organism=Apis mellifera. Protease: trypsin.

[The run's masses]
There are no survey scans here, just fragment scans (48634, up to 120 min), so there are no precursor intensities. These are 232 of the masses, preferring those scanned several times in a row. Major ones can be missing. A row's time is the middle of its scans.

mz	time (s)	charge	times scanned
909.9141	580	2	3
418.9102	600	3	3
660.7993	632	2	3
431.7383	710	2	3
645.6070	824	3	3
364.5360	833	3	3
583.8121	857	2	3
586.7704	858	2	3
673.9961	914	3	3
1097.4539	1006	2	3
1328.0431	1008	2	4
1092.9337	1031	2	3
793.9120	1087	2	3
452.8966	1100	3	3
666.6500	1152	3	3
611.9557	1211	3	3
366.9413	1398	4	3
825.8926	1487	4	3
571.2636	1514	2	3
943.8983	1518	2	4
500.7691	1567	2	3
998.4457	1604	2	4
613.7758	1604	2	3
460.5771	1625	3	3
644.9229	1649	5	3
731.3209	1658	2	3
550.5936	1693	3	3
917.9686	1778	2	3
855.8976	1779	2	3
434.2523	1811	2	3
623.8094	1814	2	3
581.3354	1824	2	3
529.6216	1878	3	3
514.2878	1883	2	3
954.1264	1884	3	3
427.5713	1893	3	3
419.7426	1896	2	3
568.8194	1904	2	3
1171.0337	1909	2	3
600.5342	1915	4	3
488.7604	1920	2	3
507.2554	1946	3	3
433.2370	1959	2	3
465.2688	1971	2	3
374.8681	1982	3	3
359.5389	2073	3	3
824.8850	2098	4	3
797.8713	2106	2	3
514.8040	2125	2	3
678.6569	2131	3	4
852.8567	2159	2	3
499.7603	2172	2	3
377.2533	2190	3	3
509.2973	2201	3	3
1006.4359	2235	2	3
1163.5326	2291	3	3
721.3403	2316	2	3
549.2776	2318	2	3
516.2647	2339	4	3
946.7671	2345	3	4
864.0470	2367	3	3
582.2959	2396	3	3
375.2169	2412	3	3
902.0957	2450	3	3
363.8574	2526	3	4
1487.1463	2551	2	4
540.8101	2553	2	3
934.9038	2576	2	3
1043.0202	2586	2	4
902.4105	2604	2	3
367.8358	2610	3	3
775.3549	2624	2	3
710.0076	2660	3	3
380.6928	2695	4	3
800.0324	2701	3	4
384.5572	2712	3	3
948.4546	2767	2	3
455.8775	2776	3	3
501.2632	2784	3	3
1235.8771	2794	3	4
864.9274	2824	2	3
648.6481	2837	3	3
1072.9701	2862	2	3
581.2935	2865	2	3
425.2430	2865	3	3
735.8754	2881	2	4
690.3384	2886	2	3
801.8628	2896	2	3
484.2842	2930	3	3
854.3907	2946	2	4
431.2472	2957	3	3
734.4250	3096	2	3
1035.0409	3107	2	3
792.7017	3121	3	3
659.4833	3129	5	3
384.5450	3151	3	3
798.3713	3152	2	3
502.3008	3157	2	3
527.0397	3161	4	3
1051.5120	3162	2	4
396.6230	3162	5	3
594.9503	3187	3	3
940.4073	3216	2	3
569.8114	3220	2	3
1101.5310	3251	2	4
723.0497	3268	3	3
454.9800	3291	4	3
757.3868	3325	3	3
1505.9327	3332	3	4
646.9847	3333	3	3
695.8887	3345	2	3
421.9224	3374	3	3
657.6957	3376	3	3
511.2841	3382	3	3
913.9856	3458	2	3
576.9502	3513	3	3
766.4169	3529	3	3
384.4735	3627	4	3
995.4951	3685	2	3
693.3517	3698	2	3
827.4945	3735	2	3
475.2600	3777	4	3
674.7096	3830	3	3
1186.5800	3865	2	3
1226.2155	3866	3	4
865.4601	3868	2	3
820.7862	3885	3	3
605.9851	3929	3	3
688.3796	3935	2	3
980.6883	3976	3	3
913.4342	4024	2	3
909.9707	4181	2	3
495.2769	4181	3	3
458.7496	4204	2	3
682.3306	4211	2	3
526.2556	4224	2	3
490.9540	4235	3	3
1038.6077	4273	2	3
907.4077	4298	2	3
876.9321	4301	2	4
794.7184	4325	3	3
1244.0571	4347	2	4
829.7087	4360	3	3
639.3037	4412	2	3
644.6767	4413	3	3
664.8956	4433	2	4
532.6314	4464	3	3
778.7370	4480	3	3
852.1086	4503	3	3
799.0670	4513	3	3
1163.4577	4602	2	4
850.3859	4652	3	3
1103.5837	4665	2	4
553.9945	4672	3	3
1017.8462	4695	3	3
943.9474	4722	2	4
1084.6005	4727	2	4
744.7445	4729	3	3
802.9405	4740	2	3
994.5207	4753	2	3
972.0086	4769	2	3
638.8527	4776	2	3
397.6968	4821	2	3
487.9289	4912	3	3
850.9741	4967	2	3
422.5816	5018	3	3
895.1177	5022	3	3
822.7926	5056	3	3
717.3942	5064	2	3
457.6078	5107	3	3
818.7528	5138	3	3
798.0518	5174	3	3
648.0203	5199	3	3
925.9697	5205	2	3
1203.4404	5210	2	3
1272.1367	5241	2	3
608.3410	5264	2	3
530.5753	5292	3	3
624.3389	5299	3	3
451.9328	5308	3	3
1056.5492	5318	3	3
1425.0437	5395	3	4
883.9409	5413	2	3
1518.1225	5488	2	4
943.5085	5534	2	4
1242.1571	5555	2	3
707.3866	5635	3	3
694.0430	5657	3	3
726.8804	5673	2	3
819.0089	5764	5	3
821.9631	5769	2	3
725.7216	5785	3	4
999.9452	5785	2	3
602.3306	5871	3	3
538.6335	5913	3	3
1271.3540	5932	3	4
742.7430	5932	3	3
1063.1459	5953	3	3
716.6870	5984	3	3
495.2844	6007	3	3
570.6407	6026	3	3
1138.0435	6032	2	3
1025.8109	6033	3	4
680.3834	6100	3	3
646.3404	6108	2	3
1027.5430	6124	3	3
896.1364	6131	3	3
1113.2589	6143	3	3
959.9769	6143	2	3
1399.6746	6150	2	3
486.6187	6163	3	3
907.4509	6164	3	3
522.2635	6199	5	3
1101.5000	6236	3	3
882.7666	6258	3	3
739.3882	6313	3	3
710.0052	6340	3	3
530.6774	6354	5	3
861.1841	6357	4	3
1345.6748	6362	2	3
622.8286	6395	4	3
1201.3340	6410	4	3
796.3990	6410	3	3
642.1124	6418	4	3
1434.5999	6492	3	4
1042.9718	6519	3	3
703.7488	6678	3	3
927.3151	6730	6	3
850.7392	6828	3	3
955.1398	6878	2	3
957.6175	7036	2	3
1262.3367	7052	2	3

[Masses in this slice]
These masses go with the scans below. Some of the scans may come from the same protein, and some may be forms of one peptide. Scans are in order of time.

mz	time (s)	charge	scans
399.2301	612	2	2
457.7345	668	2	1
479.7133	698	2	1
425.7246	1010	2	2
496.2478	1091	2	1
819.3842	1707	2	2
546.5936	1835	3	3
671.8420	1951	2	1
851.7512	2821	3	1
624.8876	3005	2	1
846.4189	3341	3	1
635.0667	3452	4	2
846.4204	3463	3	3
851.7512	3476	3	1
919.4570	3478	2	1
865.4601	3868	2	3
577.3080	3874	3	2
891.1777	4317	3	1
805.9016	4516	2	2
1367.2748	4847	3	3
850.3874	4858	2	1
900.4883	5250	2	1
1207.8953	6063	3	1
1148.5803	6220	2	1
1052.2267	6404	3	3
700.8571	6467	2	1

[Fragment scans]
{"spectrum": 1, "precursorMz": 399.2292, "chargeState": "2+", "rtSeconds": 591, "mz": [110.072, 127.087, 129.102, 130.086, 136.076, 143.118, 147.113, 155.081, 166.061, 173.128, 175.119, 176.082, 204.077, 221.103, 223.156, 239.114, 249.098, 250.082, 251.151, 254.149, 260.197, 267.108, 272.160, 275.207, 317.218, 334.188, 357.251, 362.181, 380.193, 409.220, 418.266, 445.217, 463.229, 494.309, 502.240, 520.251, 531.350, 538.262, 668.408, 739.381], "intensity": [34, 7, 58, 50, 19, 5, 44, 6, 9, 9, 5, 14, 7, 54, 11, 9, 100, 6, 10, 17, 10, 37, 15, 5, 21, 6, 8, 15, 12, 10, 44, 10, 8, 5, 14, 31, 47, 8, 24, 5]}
Annotation: 147.113 y1 +K, 260.197 y2 +L, 317.218 y3 +G, 418.266 y4 +T, 531.350 y5 +I, 668.408 y6 +H, 267.108 b2 +EH, 380.193 b3 +I, 538.262 b5 +TG, 129.102 y1-H2O, 130.086 y1-NH3, 249.098 b2-H2O, 362.181 b3-H2O, 463.229 b4-H2O, 520.251 b5-H2O, 239.114 a2, 223.156 int HI-CO, 251.151 int HI, 254.149 int ITG-H2O, 272.160 int ITG, 409.220 int HITG, 110.072 immonium H
Possible peptides:
1. EHITGLK, probability 99%

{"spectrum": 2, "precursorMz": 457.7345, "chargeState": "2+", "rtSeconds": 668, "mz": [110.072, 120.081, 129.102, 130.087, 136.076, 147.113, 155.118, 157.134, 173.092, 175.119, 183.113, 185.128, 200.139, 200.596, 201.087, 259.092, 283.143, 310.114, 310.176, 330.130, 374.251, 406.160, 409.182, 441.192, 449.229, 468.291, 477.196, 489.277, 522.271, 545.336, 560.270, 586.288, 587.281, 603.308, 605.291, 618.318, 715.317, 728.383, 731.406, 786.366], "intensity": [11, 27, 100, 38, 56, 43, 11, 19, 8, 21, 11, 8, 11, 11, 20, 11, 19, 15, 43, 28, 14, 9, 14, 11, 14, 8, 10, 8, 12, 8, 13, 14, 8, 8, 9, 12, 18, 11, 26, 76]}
Annotation: 147.113 y1 +K, 310.176 y2 +Y, 586.288 y4 +EF, 786.366 y6 +AE, 200.139 b2 +KA, 605.291 b5 +EEF, 129.102 y1-H2O, 130.087 y1-NH3, 183.113 b2-NH3, 441.192 b4-NH3, 587.281 b5-H2O, 173.092 int AE-CO, 201.087 int AE, 259.092 int EE, 330.130 int AEE, 406.160 int EEF, 477.196 int AEEF, 120.081 immonium F, 136.076 immonium Y
Possible peptides:
1. KAEEFYK, probability 99%

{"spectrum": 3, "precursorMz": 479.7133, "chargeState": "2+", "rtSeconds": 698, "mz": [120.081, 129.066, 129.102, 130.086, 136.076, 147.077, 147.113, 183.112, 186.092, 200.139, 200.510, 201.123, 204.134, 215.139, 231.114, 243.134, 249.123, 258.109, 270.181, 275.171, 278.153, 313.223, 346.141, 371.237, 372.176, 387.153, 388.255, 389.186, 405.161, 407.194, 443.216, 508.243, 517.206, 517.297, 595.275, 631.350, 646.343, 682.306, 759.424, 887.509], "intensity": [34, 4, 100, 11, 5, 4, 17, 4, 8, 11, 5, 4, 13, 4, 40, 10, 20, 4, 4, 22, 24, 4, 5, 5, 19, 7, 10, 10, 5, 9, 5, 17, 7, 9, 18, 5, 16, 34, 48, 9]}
Annotation: 147.113 y1 +K, 278.153 y2 +M, 407.194 y3 +E, 508.243 y4 +T, 595.275 y5 +S, 682.306 y6 +S, 129.102 y1-H2O, 130.086 y1-NH3, 389.186 y3-H2O, 346.141 b3-H2O, 249.123 a2, 405.161 int SSTE, 120.081 immonium F
Possible peptides:
1. EFSSTEMK, probability 99%
Likely also present: AKLEEIAGK, 2+, precursor 479.78. Ions: 200.139 b2, 204.134 y2, 275.171 y3, 313.223 b3, 388.255 y4, 517.297 y5, 646.343 y6, 759.424 y7

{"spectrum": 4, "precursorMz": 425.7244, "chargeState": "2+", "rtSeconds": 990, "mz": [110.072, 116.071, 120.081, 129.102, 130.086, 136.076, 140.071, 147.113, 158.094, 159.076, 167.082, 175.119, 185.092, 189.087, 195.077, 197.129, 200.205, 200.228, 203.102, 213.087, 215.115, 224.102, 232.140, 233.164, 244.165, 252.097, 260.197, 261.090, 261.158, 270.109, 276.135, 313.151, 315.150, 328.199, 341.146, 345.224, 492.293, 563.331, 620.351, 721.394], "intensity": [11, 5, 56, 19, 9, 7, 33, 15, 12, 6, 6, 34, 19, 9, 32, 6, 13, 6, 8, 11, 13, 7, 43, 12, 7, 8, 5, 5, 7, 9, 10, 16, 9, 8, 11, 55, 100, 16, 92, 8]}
Annotation: 175.119 y1 +R, 232.140 y2 +G, 345.224 y3 +L, 492.293 y4 +F, 563.331 y5 +A, 620.351 y6 +G, 721.394 y7 +T, 158.094 y1-NH3, 215.115 y2-NH3, 328.199 y3-NH3, 213.087 b2-H2O, 270.109 b3-H2O, 341.146 b4-H2O, 203.102 a2, 159.076 int TG, 233.164 int FL-CO, 261.158 int FL, 276.135 int GAF, 120.081 immonium F
Possible peptides:
1. ETGAFLGR, probability 99%

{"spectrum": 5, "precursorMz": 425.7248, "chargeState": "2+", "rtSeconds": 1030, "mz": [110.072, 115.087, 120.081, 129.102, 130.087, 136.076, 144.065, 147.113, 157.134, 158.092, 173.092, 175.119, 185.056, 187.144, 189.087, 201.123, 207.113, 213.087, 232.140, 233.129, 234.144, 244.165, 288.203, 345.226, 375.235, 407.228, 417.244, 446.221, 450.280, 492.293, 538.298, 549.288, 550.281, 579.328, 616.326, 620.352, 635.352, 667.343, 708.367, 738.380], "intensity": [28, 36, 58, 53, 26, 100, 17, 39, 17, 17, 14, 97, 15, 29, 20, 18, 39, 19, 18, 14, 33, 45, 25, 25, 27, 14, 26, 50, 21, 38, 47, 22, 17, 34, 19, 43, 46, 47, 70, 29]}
Same precursor as scan 4. The peaks in common include scan 4's y1, y2, y3, y4 and y6.
Annotation: 175.119 y1 +R, 232.140 y2 +G, 345.226 y3 +L, 492.293 y4 +F, 620.352 y6 +GA, 158.092 y1-NH3, 213.087 b2-H2O, 120.081 immonium F
Possible peptides:
1. ETGAFLGR, probability 98%

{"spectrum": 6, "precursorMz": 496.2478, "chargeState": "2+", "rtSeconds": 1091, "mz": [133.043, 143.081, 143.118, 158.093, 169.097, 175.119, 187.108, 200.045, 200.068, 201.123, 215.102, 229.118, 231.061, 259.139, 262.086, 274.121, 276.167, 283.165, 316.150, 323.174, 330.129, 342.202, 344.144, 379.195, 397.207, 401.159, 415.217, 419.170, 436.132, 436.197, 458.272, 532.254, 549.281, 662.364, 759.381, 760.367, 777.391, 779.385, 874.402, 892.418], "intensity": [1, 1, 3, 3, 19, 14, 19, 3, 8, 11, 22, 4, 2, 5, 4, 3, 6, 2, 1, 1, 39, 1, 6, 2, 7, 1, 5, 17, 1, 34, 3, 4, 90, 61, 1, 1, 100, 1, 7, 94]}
Annotation: 175.119 y1 +R, 276.167 y2 +T, 436.197 y3 +C(+57.02), 549.281 y4 +I, 662.364 y5 +I, 777.391 y6 +D, 892.418 y7 +D, 215.102 b2 +VD, 330.129 b3 +D, 158.093 y1-NH3, 259.139 y2-NH3, 419.170 y3-NH3, 532.254 y4-NH3, 323.174 y5-NH3++, 759.381 y6-H2O, 760.367 y6-NH3, 874.402 y7-H2O, 187.108 a2, 201.123 int DI-CO, 229.118 int DI, 231.061 int DD, 262.086 int C(+57.02)T, 274.121 int IC(+57.02), 342.202 int DII, 344.144 int DDI, 133.043 immonium C(cam)
Possible peptides:
1. VDDIIC(+57.02)TR, probability 99%

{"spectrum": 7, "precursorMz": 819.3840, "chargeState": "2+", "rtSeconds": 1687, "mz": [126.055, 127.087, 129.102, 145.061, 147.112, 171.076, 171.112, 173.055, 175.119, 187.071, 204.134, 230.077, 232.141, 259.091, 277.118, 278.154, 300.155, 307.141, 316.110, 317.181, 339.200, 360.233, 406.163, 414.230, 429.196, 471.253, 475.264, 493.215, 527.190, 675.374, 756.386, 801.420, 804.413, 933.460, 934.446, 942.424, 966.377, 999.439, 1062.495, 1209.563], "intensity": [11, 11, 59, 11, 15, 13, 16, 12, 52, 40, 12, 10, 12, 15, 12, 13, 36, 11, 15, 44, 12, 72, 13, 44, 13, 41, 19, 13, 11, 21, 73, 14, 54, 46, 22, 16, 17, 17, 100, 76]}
Annotation: 147.112 y1 +K, 360.233 y3 +GR, 475.264 y4 +D, 675.374 y6 +TV, 804.413 y7 +E, 933.460 y8 +E, 1062.495 y9 +E, 1209.563 y10 +F, 171.112 b2 +LG, 300.155 b3 +E, 429.196 b4 +E, 129.102 y1-H2O, 145.061 int DG-CO, 173.055 int DG, 187.071 int GE, 259.091 int EE, 277.118 int EF, 316.110 int GEE
Possible peptides:
1. LGEEFEEETVDGRK, probability 99%

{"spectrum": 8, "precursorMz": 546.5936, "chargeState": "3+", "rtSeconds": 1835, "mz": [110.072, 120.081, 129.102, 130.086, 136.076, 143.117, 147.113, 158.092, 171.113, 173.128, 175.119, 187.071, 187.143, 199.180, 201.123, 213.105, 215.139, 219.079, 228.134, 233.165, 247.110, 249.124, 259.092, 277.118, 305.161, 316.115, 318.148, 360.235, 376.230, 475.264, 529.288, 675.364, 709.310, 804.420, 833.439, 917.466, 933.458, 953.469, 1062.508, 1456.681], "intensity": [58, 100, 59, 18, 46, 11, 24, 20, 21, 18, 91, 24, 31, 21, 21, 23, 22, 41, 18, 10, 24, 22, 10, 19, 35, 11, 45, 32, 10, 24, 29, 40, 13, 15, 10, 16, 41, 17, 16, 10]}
The same neutral mass as scan 7, at another charge, but 2 min later. Recurring here: scan 7's b2, y1, y3, y4, y7, y8 and y9.
Annotation: 147.113 y1 +K, 360.235 y3 +GR, 475.264 y4 +D, 804.420 y7 +ETV, 933.458 y8 +E, 1062.508 y9 +E, 171.113 b2 +LG, 129.102 y1-H2O, 130.086 y1-NH3, 143.117 a2, 316.115 int GEE, 120.081 immonium F
Possible peptides:
1. LGEEFEEETVDGRK, probability 99%

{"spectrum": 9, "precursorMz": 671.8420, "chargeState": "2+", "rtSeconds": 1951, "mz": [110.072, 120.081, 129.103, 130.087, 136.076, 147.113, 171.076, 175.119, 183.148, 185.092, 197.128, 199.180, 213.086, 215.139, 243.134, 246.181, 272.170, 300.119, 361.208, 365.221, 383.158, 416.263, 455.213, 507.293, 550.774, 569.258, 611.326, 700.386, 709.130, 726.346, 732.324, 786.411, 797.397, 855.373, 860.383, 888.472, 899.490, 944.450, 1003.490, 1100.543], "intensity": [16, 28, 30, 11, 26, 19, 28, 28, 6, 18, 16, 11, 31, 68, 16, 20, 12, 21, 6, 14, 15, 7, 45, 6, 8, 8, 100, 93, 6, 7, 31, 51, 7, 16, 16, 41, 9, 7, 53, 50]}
Annotation: 147.113 y1 +K, 246.181 y2 +V, 361.208 y3 +D, 700.386 y6 +PLE, 888.472 y8 +ST, 1003.490 y9 +D, 1100.543 y10 +P, 550.774 y10++, 243.134 b2 +EI, 455.213 b4 +PD, 129.103 y1-H2O, 130.087 y1-NH3, 215.139 a2, 185.092 int PD-CO, 213.086 int PD, 300.119 int PDS
Possible peptides:
1. EIPDSTPLEDVK, probability 99%

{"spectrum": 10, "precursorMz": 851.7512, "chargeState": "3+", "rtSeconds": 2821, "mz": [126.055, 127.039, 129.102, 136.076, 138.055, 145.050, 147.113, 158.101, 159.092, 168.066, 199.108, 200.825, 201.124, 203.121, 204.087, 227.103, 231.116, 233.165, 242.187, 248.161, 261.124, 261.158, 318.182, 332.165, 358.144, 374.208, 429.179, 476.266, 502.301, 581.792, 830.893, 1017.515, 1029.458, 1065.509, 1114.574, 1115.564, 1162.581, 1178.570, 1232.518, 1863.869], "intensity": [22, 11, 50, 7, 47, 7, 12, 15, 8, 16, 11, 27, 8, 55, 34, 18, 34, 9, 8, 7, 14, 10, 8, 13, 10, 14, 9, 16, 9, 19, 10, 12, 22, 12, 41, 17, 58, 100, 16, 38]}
Annotation: 147.113 y1 +K, 1162.581 y11, 581.792 y11++, 231.116 b2 +MV, 332.165 b3 +T, 129.102 y1-H2O, 242.187 y2-H2O, 203.121 a2, 374.208 int PYL, 502.301 int PYLK, 136.076 immonium Y
Possible peptides:
1. MVTPEM(+15.99)ANPYLKPPSMSTSQSLK, probability 60%

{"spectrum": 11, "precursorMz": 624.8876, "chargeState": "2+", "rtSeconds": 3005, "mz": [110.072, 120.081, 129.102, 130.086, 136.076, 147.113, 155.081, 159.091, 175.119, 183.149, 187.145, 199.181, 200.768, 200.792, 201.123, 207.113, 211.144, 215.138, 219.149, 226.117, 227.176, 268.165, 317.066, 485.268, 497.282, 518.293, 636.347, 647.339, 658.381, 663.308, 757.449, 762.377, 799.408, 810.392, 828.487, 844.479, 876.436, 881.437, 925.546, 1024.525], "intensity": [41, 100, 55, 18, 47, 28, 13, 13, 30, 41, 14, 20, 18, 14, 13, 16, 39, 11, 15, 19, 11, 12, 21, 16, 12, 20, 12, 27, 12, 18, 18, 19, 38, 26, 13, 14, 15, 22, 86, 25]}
Annotation: 147.113 y1 +K, 658.381 y7, 757.449 y8 +V, 828.487 y9 +A, 925.546 y10 +P, 211.144 b2 +LP, 129.102 y1-H2O, 130.086 y1-NH3, 183.149 a2, 268.165 int PAV
Possible peptides:
1. LPIPAVANVGGIK, probability 99%

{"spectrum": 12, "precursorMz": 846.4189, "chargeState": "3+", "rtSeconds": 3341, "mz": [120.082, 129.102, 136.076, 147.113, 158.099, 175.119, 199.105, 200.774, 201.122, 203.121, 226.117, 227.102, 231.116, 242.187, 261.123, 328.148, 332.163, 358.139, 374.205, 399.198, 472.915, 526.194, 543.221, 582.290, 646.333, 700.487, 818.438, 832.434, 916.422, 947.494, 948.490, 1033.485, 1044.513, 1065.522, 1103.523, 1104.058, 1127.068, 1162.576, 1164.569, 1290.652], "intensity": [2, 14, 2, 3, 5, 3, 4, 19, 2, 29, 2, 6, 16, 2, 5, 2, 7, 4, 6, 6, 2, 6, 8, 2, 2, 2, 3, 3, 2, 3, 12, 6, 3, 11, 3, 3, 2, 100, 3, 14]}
Annotation: 147.113 y1 +K, 1065.522 y10, 1162.576 y11 +P, 832.434 y15++, 231.116 b2 +MV, 332.163 b3 +T, 129.102 y1-H2O, 242.187 y2-H2O, 646.333 y6-NH3, 203.121 a2, 199.105 int TP, 201.122 int VT, 227.102 int PE, 261.123 int PY, 328.148 int TPE, 374.205 int PYL, 543.221 int PEMAN, 136.076 immonium Y
Possible peptides:
1. MVTPEMANPYLKPPSMSTSQSLK, probability 90%

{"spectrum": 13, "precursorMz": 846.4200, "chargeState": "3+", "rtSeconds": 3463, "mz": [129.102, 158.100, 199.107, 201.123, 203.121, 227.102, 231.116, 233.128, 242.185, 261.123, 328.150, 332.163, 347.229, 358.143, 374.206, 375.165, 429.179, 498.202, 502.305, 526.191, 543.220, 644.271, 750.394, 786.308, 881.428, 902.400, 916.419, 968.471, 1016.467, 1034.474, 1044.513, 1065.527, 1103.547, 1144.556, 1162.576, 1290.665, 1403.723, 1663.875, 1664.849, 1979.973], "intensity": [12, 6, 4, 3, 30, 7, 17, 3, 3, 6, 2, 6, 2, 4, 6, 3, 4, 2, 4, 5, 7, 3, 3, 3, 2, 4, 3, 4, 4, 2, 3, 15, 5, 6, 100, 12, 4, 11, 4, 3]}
Same precursor as scan 12, but 2 min later. Shared peaks include scan 12's b2, b3, y10 and y11.
Annotation: 347.229 y3 +SLK, 750.394 y7, 881.428 y8 +M, 968.471 y9 +S, 1065.527 y10 +P, 1162.576 y11 +P, 1290.665 y12 +K, 1663.875 y15 +PYL, 1979.973 y18 +MAN, 1103.547 y20++ +PE, 231.116 b2 +MV, 332.163 b3 +T, 129.102 y1-H2O, 242.185 y2-H2O, 1144.556 y11-H2O, 203.121 a2, 199.107 int TP, 201.123 int VT, 227.102 int PE, 233.128 int PY-CO, 261.123 int PY, 328.150 int TPE, 358.143 int PEM, 374.206 int PYL, 375.165 int NPY, 429.179 int PEMA, 502.305 int PYLK, 543.220 int PEMAN
Possible peptides:
1. MVTPEMANPYLKPPSMSTSQSLK, probability 99%

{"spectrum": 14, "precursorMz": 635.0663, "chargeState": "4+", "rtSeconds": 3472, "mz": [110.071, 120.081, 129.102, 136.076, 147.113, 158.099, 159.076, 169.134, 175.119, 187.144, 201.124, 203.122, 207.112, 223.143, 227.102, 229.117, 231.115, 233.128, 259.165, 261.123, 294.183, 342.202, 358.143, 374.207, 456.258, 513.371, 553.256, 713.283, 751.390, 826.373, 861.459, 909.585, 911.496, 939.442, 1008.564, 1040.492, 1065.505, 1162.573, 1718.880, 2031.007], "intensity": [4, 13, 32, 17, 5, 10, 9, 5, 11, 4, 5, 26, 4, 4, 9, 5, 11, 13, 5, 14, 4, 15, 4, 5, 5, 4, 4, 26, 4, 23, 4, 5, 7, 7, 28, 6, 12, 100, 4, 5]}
The same neutral mass as scan 12, at another charge, but 2 min later. The peaks in common include scan 12's b2, y1, y10 and y11.
Annotation: 147.113 y1 +K, 1065.505 y10, 1162.573 y11 +P, 231.115 b2 +MV, 129.102 y1-H2O, 203.122 a2, 358.143 int PEM, 374.207 int PYL, 136.076 immonium Y
Possible peptides:
1. MVTPEMANPYLKPPSMSTSQSLK, probability 60%

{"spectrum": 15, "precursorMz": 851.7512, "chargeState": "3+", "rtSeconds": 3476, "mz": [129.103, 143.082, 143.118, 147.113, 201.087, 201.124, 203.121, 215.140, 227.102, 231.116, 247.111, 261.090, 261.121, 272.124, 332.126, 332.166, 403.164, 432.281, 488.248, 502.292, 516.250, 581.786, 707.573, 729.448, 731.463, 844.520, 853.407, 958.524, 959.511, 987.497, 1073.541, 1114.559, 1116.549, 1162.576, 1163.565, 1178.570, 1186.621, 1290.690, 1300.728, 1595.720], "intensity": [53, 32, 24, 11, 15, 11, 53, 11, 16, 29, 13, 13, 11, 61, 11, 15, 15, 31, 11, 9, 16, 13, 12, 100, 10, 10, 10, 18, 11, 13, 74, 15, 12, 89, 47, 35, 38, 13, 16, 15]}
Against scan 13, this peptide measures about 15.99 Da heavier. Recurring here: that scan's b2, b3, y11 and y12.
Annotation: 147.113 y1 +K, 1162.576 y11, 581.786 y11++, 1290.690 y12 +K, 231.116 b2 +MV, 332.166 b3 +T, 129.103 y1-H2O, 203.121 a2, 403.164 int PSMS, 488.248 int NPYL
Possible peptides:
1. MVTPEM(+15.99)ANPYLKPPSMSTSQSLK, probability 55%

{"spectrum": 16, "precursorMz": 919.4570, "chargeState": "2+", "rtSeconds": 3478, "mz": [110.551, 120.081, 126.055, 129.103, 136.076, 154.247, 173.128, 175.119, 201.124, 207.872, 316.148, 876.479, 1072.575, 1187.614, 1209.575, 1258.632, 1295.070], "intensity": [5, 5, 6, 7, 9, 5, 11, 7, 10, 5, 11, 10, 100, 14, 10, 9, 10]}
Annotation: 175.119 y1 +R, 876.479 y8, 1072.575 y10 +PV, 1187.614 y11 +D, 1258.632 y12 +A, 201.124 b2 +TV, 316.148 b3 +D, 173.128 a2, 120.081 immonium F, 136.076 immonium Y
Possible peptides:
1. TVDYTADPVNGFNAVVR, probability 90%

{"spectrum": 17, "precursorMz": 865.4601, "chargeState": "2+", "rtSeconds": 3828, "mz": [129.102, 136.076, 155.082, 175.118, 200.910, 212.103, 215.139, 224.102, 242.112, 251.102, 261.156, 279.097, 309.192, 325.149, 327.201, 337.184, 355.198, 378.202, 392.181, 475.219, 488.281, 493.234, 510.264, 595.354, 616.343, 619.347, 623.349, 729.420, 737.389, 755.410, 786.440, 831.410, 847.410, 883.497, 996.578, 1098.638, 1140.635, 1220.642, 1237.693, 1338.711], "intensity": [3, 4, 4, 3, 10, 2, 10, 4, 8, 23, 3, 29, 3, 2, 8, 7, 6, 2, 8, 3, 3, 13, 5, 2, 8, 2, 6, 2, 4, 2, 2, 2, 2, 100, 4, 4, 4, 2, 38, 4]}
Annotation: 261.156 y2 +NK, 488.281 y4 +NI, 616.343 y6 +GA, 729.420 y7 +L, 786.440 y8 +G, 883.497 y9 +P, 996.578 y10 +I, 1140.635 y12 +GS, 1237.693 y13 +P, 619.347 y13++, 279.097 b2 +DY, 392.181 b3 +I, 493.234 b4 +T, 847.410 b8, 129.102 y1-H2O, 1220.642 y13-NH3, 475.219 b4-H2O, 251.102 a2, 155.082 int PG, 215.139 int IT, 224.102 int PGS-H2O, 242.112 int PGS, 355.198 int PGSI, 378.202 int YIT, 510.264 int PGLGAN, 136.076 immonium Y
Possible peptides:
1. DYITPGSIPGLGANINK, probability 99%

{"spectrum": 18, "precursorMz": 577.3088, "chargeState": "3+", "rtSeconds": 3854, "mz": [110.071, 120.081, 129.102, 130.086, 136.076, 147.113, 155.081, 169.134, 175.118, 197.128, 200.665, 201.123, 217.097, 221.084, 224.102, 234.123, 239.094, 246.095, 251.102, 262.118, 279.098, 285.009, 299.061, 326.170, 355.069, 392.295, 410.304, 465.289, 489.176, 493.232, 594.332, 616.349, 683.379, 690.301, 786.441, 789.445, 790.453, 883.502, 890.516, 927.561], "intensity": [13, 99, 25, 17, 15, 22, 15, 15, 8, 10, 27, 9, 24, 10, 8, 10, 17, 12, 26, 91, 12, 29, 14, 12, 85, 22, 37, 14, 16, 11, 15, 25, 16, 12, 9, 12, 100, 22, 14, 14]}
The same neutral mass as scan 17, in a different charge state and at about the same time. Recurring here: scan 17's b2, b4, y6, y8 and y9.
Annotation: 147.113 y1 +K, 616.349 y6, 786.441 y8 +GL, 883.502 y9 +P, 279.098 b2 +DY, 493.232 b4 +IT, 129.102 y1-H2O, 130.086 y1-NH3, 251.102 a2, 136.076 immonium Y
Possible peptides:
1. DYITPGSIPGLGANINK, probability 90%

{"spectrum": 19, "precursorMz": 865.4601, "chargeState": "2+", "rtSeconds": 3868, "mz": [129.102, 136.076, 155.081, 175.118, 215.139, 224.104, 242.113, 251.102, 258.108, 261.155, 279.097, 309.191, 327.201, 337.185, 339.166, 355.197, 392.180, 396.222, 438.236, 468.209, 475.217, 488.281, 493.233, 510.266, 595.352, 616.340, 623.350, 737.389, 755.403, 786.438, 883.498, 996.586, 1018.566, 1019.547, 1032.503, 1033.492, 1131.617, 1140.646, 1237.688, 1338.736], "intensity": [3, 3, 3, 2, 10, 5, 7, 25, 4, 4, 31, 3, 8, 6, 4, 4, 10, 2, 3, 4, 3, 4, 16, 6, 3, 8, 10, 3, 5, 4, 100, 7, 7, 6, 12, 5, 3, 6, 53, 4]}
Same precursor as scan 17. The peaks in common include that scan's y2, y4, y6, y8, y9, y10, y12 and y13.
Annotation: 261.155 y2 +NK, 488.281 y4 +NI, 616.340 y6 +GA, 786.438 y8 +GL, 883.498 y9 +P, 996.586 y10 +I, 1140.646 y12 +GS, 1237.688 y13 +P, 1338.736 y14 +T, 279.097 b2 +DY, 392.180 b3 +I, 493.233 b4 +T, 129.102 y1-H2O, 475.217 b4-H2O, 251.102 a2, 155.081 int PG, 215.139 int IT, 224.104 int PGS-H2O, 242.113 int PGS, 355.197 int PGSI, 396.222 int PGLGA, 510.266 int PGLGAN, 136.076 immonium Y
Possible peptides:
1. DYITPGSIPGLGANINK, probability 99%

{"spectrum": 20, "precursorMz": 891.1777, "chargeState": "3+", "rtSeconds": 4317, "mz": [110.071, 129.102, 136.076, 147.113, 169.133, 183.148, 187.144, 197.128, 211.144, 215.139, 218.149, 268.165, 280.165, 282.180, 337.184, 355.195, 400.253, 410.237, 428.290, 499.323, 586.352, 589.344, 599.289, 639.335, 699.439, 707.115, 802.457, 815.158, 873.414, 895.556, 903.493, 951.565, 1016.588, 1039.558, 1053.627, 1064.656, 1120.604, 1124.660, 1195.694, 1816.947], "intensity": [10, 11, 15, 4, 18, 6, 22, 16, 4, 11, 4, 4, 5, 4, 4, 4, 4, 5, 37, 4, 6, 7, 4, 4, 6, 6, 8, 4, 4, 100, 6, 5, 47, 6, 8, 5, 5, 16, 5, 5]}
Annotation: 147.113 y1 +K, 218.149 y2 +A, 428.290 y4 +PI, 499.323 y5 +A, 586.352 y6 +S, 699.439 y7 +I, 895.556 y9 +PV, 1053.627 y11 +SA, 1124.660 y12 +A, 1195.694 y13 +A, 215.139 b2 +TI, 903.493 b10, 1016.588 b11 +L, 129.102 y1-H2O, 589.344 y13-H2O++, 197.128 b2-H2O, 268.165 b3-H2O, 410.237 b5-H2O, 187.144 a2, 183.148 int LP-CO, 211.144 int LP, 282.180 int ALP, 355.195 int SAPV, 110.071 immonium H, 136.076 immonium Y
Possible peptides:
1. TIAAAPVAHALPLSYAASAPVISAPIAK, probability 90%

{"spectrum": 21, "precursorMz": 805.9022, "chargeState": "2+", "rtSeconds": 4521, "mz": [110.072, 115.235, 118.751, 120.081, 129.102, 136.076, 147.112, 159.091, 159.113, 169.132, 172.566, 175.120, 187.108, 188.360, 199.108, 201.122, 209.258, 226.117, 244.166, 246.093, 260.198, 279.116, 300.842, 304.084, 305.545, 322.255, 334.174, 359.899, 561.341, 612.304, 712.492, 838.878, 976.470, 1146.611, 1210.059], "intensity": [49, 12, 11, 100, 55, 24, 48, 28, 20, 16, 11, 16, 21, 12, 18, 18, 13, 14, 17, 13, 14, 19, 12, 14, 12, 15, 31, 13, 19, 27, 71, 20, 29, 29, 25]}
Annotation: 147.112 y1 +K, 260.198 y2 +L, 561.341 y5 +LGM, 976.470 y9, 187.108 b2 +SV, 334.174 b3 +F, 129.102 y1-H2O, 159.113 a2, 120.081 immonium F
Possible peptides:
1. SVFMAVENGDLGMLK, probability 90%

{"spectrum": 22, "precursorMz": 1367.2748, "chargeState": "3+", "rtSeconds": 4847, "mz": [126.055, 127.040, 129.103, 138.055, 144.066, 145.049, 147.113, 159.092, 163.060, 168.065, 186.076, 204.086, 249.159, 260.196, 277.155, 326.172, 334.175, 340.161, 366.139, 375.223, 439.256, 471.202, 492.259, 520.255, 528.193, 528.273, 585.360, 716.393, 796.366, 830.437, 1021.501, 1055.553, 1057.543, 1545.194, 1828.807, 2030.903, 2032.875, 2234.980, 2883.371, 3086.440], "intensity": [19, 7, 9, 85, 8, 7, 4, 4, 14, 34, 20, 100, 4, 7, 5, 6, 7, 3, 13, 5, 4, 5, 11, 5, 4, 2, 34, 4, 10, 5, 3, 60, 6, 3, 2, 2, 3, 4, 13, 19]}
Annotation: nothing assigned
Possible peptides: no confident match

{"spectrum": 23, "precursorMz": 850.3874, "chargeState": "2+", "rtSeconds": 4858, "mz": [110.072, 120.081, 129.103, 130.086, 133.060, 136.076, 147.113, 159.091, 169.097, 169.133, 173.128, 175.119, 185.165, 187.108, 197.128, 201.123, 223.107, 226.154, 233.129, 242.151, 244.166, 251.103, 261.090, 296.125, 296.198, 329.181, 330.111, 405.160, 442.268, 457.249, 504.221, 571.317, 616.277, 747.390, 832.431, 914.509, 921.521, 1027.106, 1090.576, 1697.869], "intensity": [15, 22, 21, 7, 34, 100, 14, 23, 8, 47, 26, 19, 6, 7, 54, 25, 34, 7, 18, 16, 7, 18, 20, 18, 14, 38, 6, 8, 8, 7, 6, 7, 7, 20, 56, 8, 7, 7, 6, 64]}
Annotation: 133.060 y1 +N, 296.125 y2 +Y, 201.123 b2 +SL, 329.181 b3 +Q, 442.268 b4 +I, 173.128 a2, 242.151 int AGL, 136.076 immonium Y
Possible peptides:
1. SLQIMNEAGLMESYN, probability 90%

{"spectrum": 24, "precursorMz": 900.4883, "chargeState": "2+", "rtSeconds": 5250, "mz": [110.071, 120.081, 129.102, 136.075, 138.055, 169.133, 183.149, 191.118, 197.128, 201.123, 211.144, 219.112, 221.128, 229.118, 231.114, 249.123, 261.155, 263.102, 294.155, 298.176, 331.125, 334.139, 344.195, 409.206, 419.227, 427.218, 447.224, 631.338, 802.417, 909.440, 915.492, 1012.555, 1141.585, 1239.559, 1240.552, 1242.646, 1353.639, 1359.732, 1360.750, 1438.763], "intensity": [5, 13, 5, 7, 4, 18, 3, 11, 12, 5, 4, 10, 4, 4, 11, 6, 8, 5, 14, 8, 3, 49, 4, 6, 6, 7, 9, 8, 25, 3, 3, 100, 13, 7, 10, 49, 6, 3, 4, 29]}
Annotation: 802.417 y7, 915.492 y8 +L, 1012.555 y9 +P, 1141.585 y10 +E, 1242.646 y11 +T, 1438.763 y13 +PV, 249.123 b2 +FT, 231.114 b2-H2O, 344.195 b3-H2O, 221.128 a2, 169.133 int PV-CO, 183.149 int IP-CO, 197.128 int PV, 201.123 int VT, 211.144 int IP, 298.176 int PVT, 427.218 int PVTE, 120.081 immonium F
Possible peptides:
1. FTIPVTEPLPSWSGIR, probability 90%
Likely also present: AFDLISNEMFEQINK, 2+, precursor 899.94. Ions: 219.112 b2, 261.155 y2, 334.139 b3, 447.224 b4, 631.338 y5, 909.440 y7, 1239.559 y10

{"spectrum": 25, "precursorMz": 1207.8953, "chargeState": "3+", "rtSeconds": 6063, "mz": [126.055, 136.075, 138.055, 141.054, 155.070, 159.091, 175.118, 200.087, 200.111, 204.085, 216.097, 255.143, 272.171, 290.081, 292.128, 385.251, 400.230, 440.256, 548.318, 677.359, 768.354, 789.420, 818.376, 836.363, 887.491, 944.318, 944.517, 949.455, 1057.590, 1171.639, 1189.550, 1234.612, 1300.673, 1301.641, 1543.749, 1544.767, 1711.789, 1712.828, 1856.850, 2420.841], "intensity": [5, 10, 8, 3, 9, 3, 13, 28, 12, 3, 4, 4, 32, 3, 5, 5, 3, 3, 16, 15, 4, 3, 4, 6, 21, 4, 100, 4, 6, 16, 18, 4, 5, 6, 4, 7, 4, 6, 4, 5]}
Annotation: 175.118 y1 +R, 272.171 y2 +P, 385.251 y3 +I, 548.318 y4 +Y, 677.359 y5 +E, 887.491 y7 +PI, 944.517 y8 +G, 1057.590 y9 +I, 1171.639 y10 +N, 1300.673 y11 +E, 1543.749 y13 +DQ, 216.097 b2 +NT, 836.363 b7, 949.455 b8 +I, 1234.612 b10 +WV, 255.143 y2-NH3, 818.376 b7-H2O, 290.081 int C(+57.02)E, 292.128 int YQ, 136.075 immonium Y, 159.091 immonium W
Possible peptides:
1. NTYQLDTIWVSC(+57.02)EGENPADQENIGPIEYIPR, probability 99%

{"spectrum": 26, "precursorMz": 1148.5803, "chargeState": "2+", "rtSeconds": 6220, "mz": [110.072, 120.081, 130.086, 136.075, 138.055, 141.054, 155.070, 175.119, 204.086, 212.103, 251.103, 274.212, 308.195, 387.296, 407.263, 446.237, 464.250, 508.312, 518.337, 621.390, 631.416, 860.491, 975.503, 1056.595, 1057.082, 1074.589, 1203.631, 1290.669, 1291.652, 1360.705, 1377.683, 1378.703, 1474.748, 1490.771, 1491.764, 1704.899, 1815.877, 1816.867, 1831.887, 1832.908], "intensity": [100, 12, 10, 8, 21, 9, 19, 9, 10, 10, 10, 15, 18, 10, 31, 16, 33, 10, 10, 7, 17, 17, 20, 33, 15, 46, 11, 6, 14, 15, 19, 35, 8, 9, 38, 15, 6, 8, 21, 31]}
Annotation: 175.119 y1 +R, 1378.703 y14, 1491.764 y15 +L, 1203.631 b11, 1290.669 b12 +S, 975.503 b19++, 1360.705 y14-H2O, 1474.748 y15-NH3, 212.103 a2
Possible peptides:
1. (-17.03)-QQPQSRPLLGDSVSSTTSPTAR, probability 60%

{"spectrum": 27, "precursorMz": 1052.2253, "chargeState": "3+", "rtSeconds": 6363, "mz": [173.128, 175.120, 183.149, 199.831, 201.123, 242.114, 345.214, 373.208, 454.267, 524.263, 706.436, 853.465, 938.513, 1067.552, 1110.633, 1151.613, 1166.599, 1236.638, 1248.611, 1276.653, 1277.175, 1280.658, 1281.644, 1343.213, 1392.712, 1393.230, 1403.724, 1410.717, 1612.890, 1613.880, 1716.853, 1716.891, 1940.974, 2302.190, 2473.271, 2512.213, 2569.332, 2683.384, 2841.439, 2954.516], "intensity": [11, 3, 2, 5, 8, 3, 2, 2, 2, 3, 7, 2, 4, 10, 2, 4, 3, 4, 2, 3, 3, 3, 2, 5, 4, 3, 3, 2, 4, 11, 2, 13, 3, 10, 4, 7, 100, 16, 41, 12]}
Annotation: 175.120 y1 +R, 524.263 y3 +WY, 938.513 y7, 1067.552 y8 +E, 1166.599 y9 +V, 1280.658 y10 +N, 1716.891 y14, 2302.190 y19, 1151.613 y19++, 1236.638 y21++ +GL, 2569.332 y22 +P, 2683.384 y23 +N, 1392.712 y24++ +T, 2841.439 y25 +G, 2954.516 y26 +I, 201.123 b2 +SI, 853.465 b9, 1276.653 y22-NH3++, 454.267 b5-H2O, 173.128 a2
Possible peptides:
1. SIIGTNPGLGFRPQPPLENVESTLIWYR, probability 99%

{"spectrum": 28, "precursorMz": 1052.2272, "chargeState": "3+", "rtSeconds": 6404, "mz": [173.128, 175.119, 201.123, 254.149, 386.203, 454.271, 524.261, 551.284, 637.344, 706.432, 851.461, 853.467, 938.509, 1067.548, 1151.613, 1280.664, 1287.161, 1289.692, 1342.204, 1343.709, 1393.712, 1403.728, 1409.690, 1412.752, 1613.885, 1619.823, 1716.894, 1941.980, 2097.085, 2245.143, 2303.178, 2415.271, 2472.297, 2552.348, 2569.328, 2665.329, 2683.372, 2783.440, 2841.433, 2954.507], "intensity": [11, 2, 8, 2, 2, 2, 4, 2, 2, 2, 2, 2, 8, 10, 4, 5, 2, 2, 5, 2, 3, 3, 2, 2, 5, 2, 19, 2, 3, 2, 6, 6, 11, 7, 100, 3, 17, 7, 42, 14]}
Same precursor as scan 27. Shared peaks include that scan's y8, y10, y14, y19++, y22, y23, y25 and y26.
Annotation: 175.119 y1 +R, 524.261 y3 +WY, 637.344 y4 +I, 851.461 y6 +TL, 938.509 y7 +S, 1067.548 y8 +E, 1280.664 y10 +NV, 1409.690 y11 +E, 1619.823 y13 +PL, 1716.894 y14 +P, 1941.980 y16 +PQ, 2245.143 y18 +FR, 1151.613 y19++ +G, 2415.271 y20 +L, 2472.297 y21 +G, 2569.328 y22 +P, 2683.372 y23 +N, 1342.204 y23++, 2841.433 y25 +GT, 2954.507 y26 +I, 201.123 b2 +SI, 853.467 b9, 2552.348 y22-NH3, 1412.752 y25-NH3++, 454.271 b5-H2O, 173.128 a2, 386.203 int IGTN, 551.284 int PPLEN
Possible peptides:
1. SIIGTNPGLGFRPQPPLENVESTLIWYR, probability 99%

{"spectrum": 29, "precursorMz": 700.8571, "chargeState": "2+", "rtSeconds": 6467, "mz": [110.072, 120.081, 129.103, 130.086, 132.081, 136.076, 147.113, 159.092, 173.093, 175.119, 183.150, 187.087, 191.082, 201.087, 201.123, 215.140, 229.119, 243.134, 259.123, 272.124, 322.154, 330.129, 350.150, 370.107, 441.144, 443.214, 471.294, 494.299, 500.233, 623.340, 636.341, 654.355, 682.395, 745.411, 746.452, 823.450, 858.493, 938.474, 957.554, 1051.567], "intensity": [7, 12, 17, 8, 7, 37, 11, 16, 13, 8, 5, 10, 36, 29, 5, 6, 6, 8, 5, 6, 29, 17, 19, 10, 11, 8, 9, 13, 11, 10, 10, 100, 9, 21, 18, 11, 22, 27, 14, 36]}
Annotation: 147.113 y1 +K, 494.299 y4 +SFL, 623.340 y5 +E, 823.450 y7 +SL, 938.474 y8 +D, 1051.567 y9 +I, 350.150 b2 +YW, 129.103 y1-H2O, 130.086 y1-NH3, 322.154 a2, 120.081 immonium F, 136.076 immonium Y, 159.092 immonium W
Possible peptides:
1. YWIDSLESFLK, probability 99%

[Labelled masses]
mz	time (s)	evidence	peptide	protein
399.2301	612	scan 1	EHITGLK	Sodium/potassium-transporting ATPase subunit beta-2 (A0A7M7H2X0)
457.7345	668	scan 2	KAEEFYK	Cytochrome c oxidase subunit 6C isoform X1 (A0A7M7IKN1)
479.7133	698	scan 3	EFSSTEMK	Fatty acid-binding protein, muscle (A0A7M7H193)
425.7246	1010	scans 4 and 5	ETGAFLGR	Sodium/potassium-transporting ATPase subunit beta-2 (A0A7M7H2X0)
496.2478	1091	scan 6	VDDIIC(+57.02)TR	Fatty acid-binding protein, muscle (A0A7M7H193)
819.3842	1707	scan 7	LGEEFEEETVDGRK	Fatty acid-binding protein, muscle (A0A7M7H193)
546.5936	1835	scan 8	LGEEFEEETVDGRK	Fatty acid-binding protein, muscle (A0A7M7H193)
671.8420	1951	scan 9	EIPDSTPLEDVK	La-related protein 4 isoform X1 (A0A7M7MN56)
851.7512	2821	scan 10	MVTPEM(+15.99)ANPYLKPPSMSTSQSLK (uncertain)	Sodium/potassium-transporting ATPase subunit beta-2 (A0A7M7H2X0), if the peptide is right
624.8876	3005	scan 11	LPIPAVANVGGIK	La-related protein 4 isoform X1 (A0A7M7MN56)
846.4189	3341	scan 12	MVTPEMANPYLKPPSMSTSQSLK	Sodium/potassium-transporting ATPase subunit beta-2 (A0A7M7H2X0)
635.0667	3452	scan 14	MVTPEMANPYLKPPSMSTSQSLK (uncertain)	Sodium/potassium-transporting ATPase subunit beta-2 (A0A7M7H2X0), if the peptide is right
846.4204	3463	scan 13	MVTPEMANPYLKPPSMSTSQSLK	Sodium/potassium-transporting ATPase subunit beta-2 (A0A7M7H2X0)
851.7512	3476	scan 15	MVTPEM(+15.99)ANPYLKPPSMSTSQSLK (uncertain)	Sodium/potassium-transporting ATPase subunit beta-2 (A0A7M7H2X0), if the peptide is right
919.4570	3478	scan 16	TVDYTADPVNGFNAVVR	Cuticular protein 2 precursor (A0A7M6UN72)
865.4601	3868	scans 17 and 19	DYITPGSIPGLGANINK	Sodium/potassium-transporting ATPase subunit beta-2 (A0A7M7H2X0)
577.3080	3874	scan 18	DYITPGSIPGLGANINK	Sodium/potassium-transporting ATPase subunit beta-2 (A0A7M7H2X0)
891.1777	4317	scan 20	TIAAAPVAHALPLSYAASAPVISAPIAK	Cuticular protein 2 precursor (A0A7M6UN72)
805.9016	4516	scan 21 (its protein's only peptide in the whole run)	SVFMAVENGDLGMLK	Prohormone-4 (P85831) (rests on one peptide)
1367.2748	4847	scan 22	no label	-
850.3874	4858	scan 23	SLQIMNEAGLMESYN	Cytochrome c oxidase subunit 6C isoform X1 (A0A7M7IKN1)
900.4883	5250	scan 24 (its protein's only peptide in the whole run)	FTIPVTEPLPSWSGIR	Carboxylic ester hydrolase (A0A7M7II88) (rests on one peptide)
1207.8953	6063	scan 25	NTYQLDTIWVSC(+57.02)EGENPADQENIGPIEYIPR	Sodium/potassium-transporting ATPase subunit beta-2 (A0A7M7H2X0)
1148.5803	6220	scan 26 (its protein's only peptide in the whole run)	(-17.03)-QQPQSRPLLGDSVSSTTSPTAR (uncertain)	Protein PF14_0175 isoform X1 (A0A7M7R4Z2), if the peptide is right (rests on one peptide)
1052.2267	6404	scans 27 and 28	SIIGTNPGLGFRPQPPLENVESTLIWYR	Sodium/potassium-transporting ATPase subunit beta-2 (A0A7M7H2X0)
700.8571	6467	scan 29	YWIDSLESFLK	Sodium/potassium-transporting ATPase subunit beta-2 (A0A7M7H2X0)

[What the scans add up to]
- Scans 1, 4, 5, 12, 13, 17, 18, 19, 25, 27, 28 and 29: 7 peptides of Sodium/potassium-transporting ATPase subunit beta-2 (410905, A0A7M7H2X0). These scans cover residues 8-30, 37-44, 90-117, 126-153 and 222-259 of its 322 residues. Scans 10, 14 and 15 may belong here too.
- Scans 2 and 23: 2 peptides of Cytochrome c oxidase subunit 6C isoform X1 (100359410, A0A7M7IKN1). These scans cover residues 51-57 and 64-78 of its 78 residues.
- Scans 3, 6, 7 and 8: 3 peptides of Fatty acid-binding protein, muscle (408689, A0A7M7H193). These scans cover residues 68-81, 108-115 and 120-127 of its 133 residues.
- Scans 9 and 11: 2 peptides of La-related protein 4 isoform X1 (LOC411476, A0A7M7MN56). These scans cover residues 200-211 and 274-286 of its 760 residues.
- Scans 16 and 20: 2 peptides of Cuticular protein 2 precursor (727197, A0A7M6UN72). These scans cover residues 112-128 and 158-185 of its 264 residues.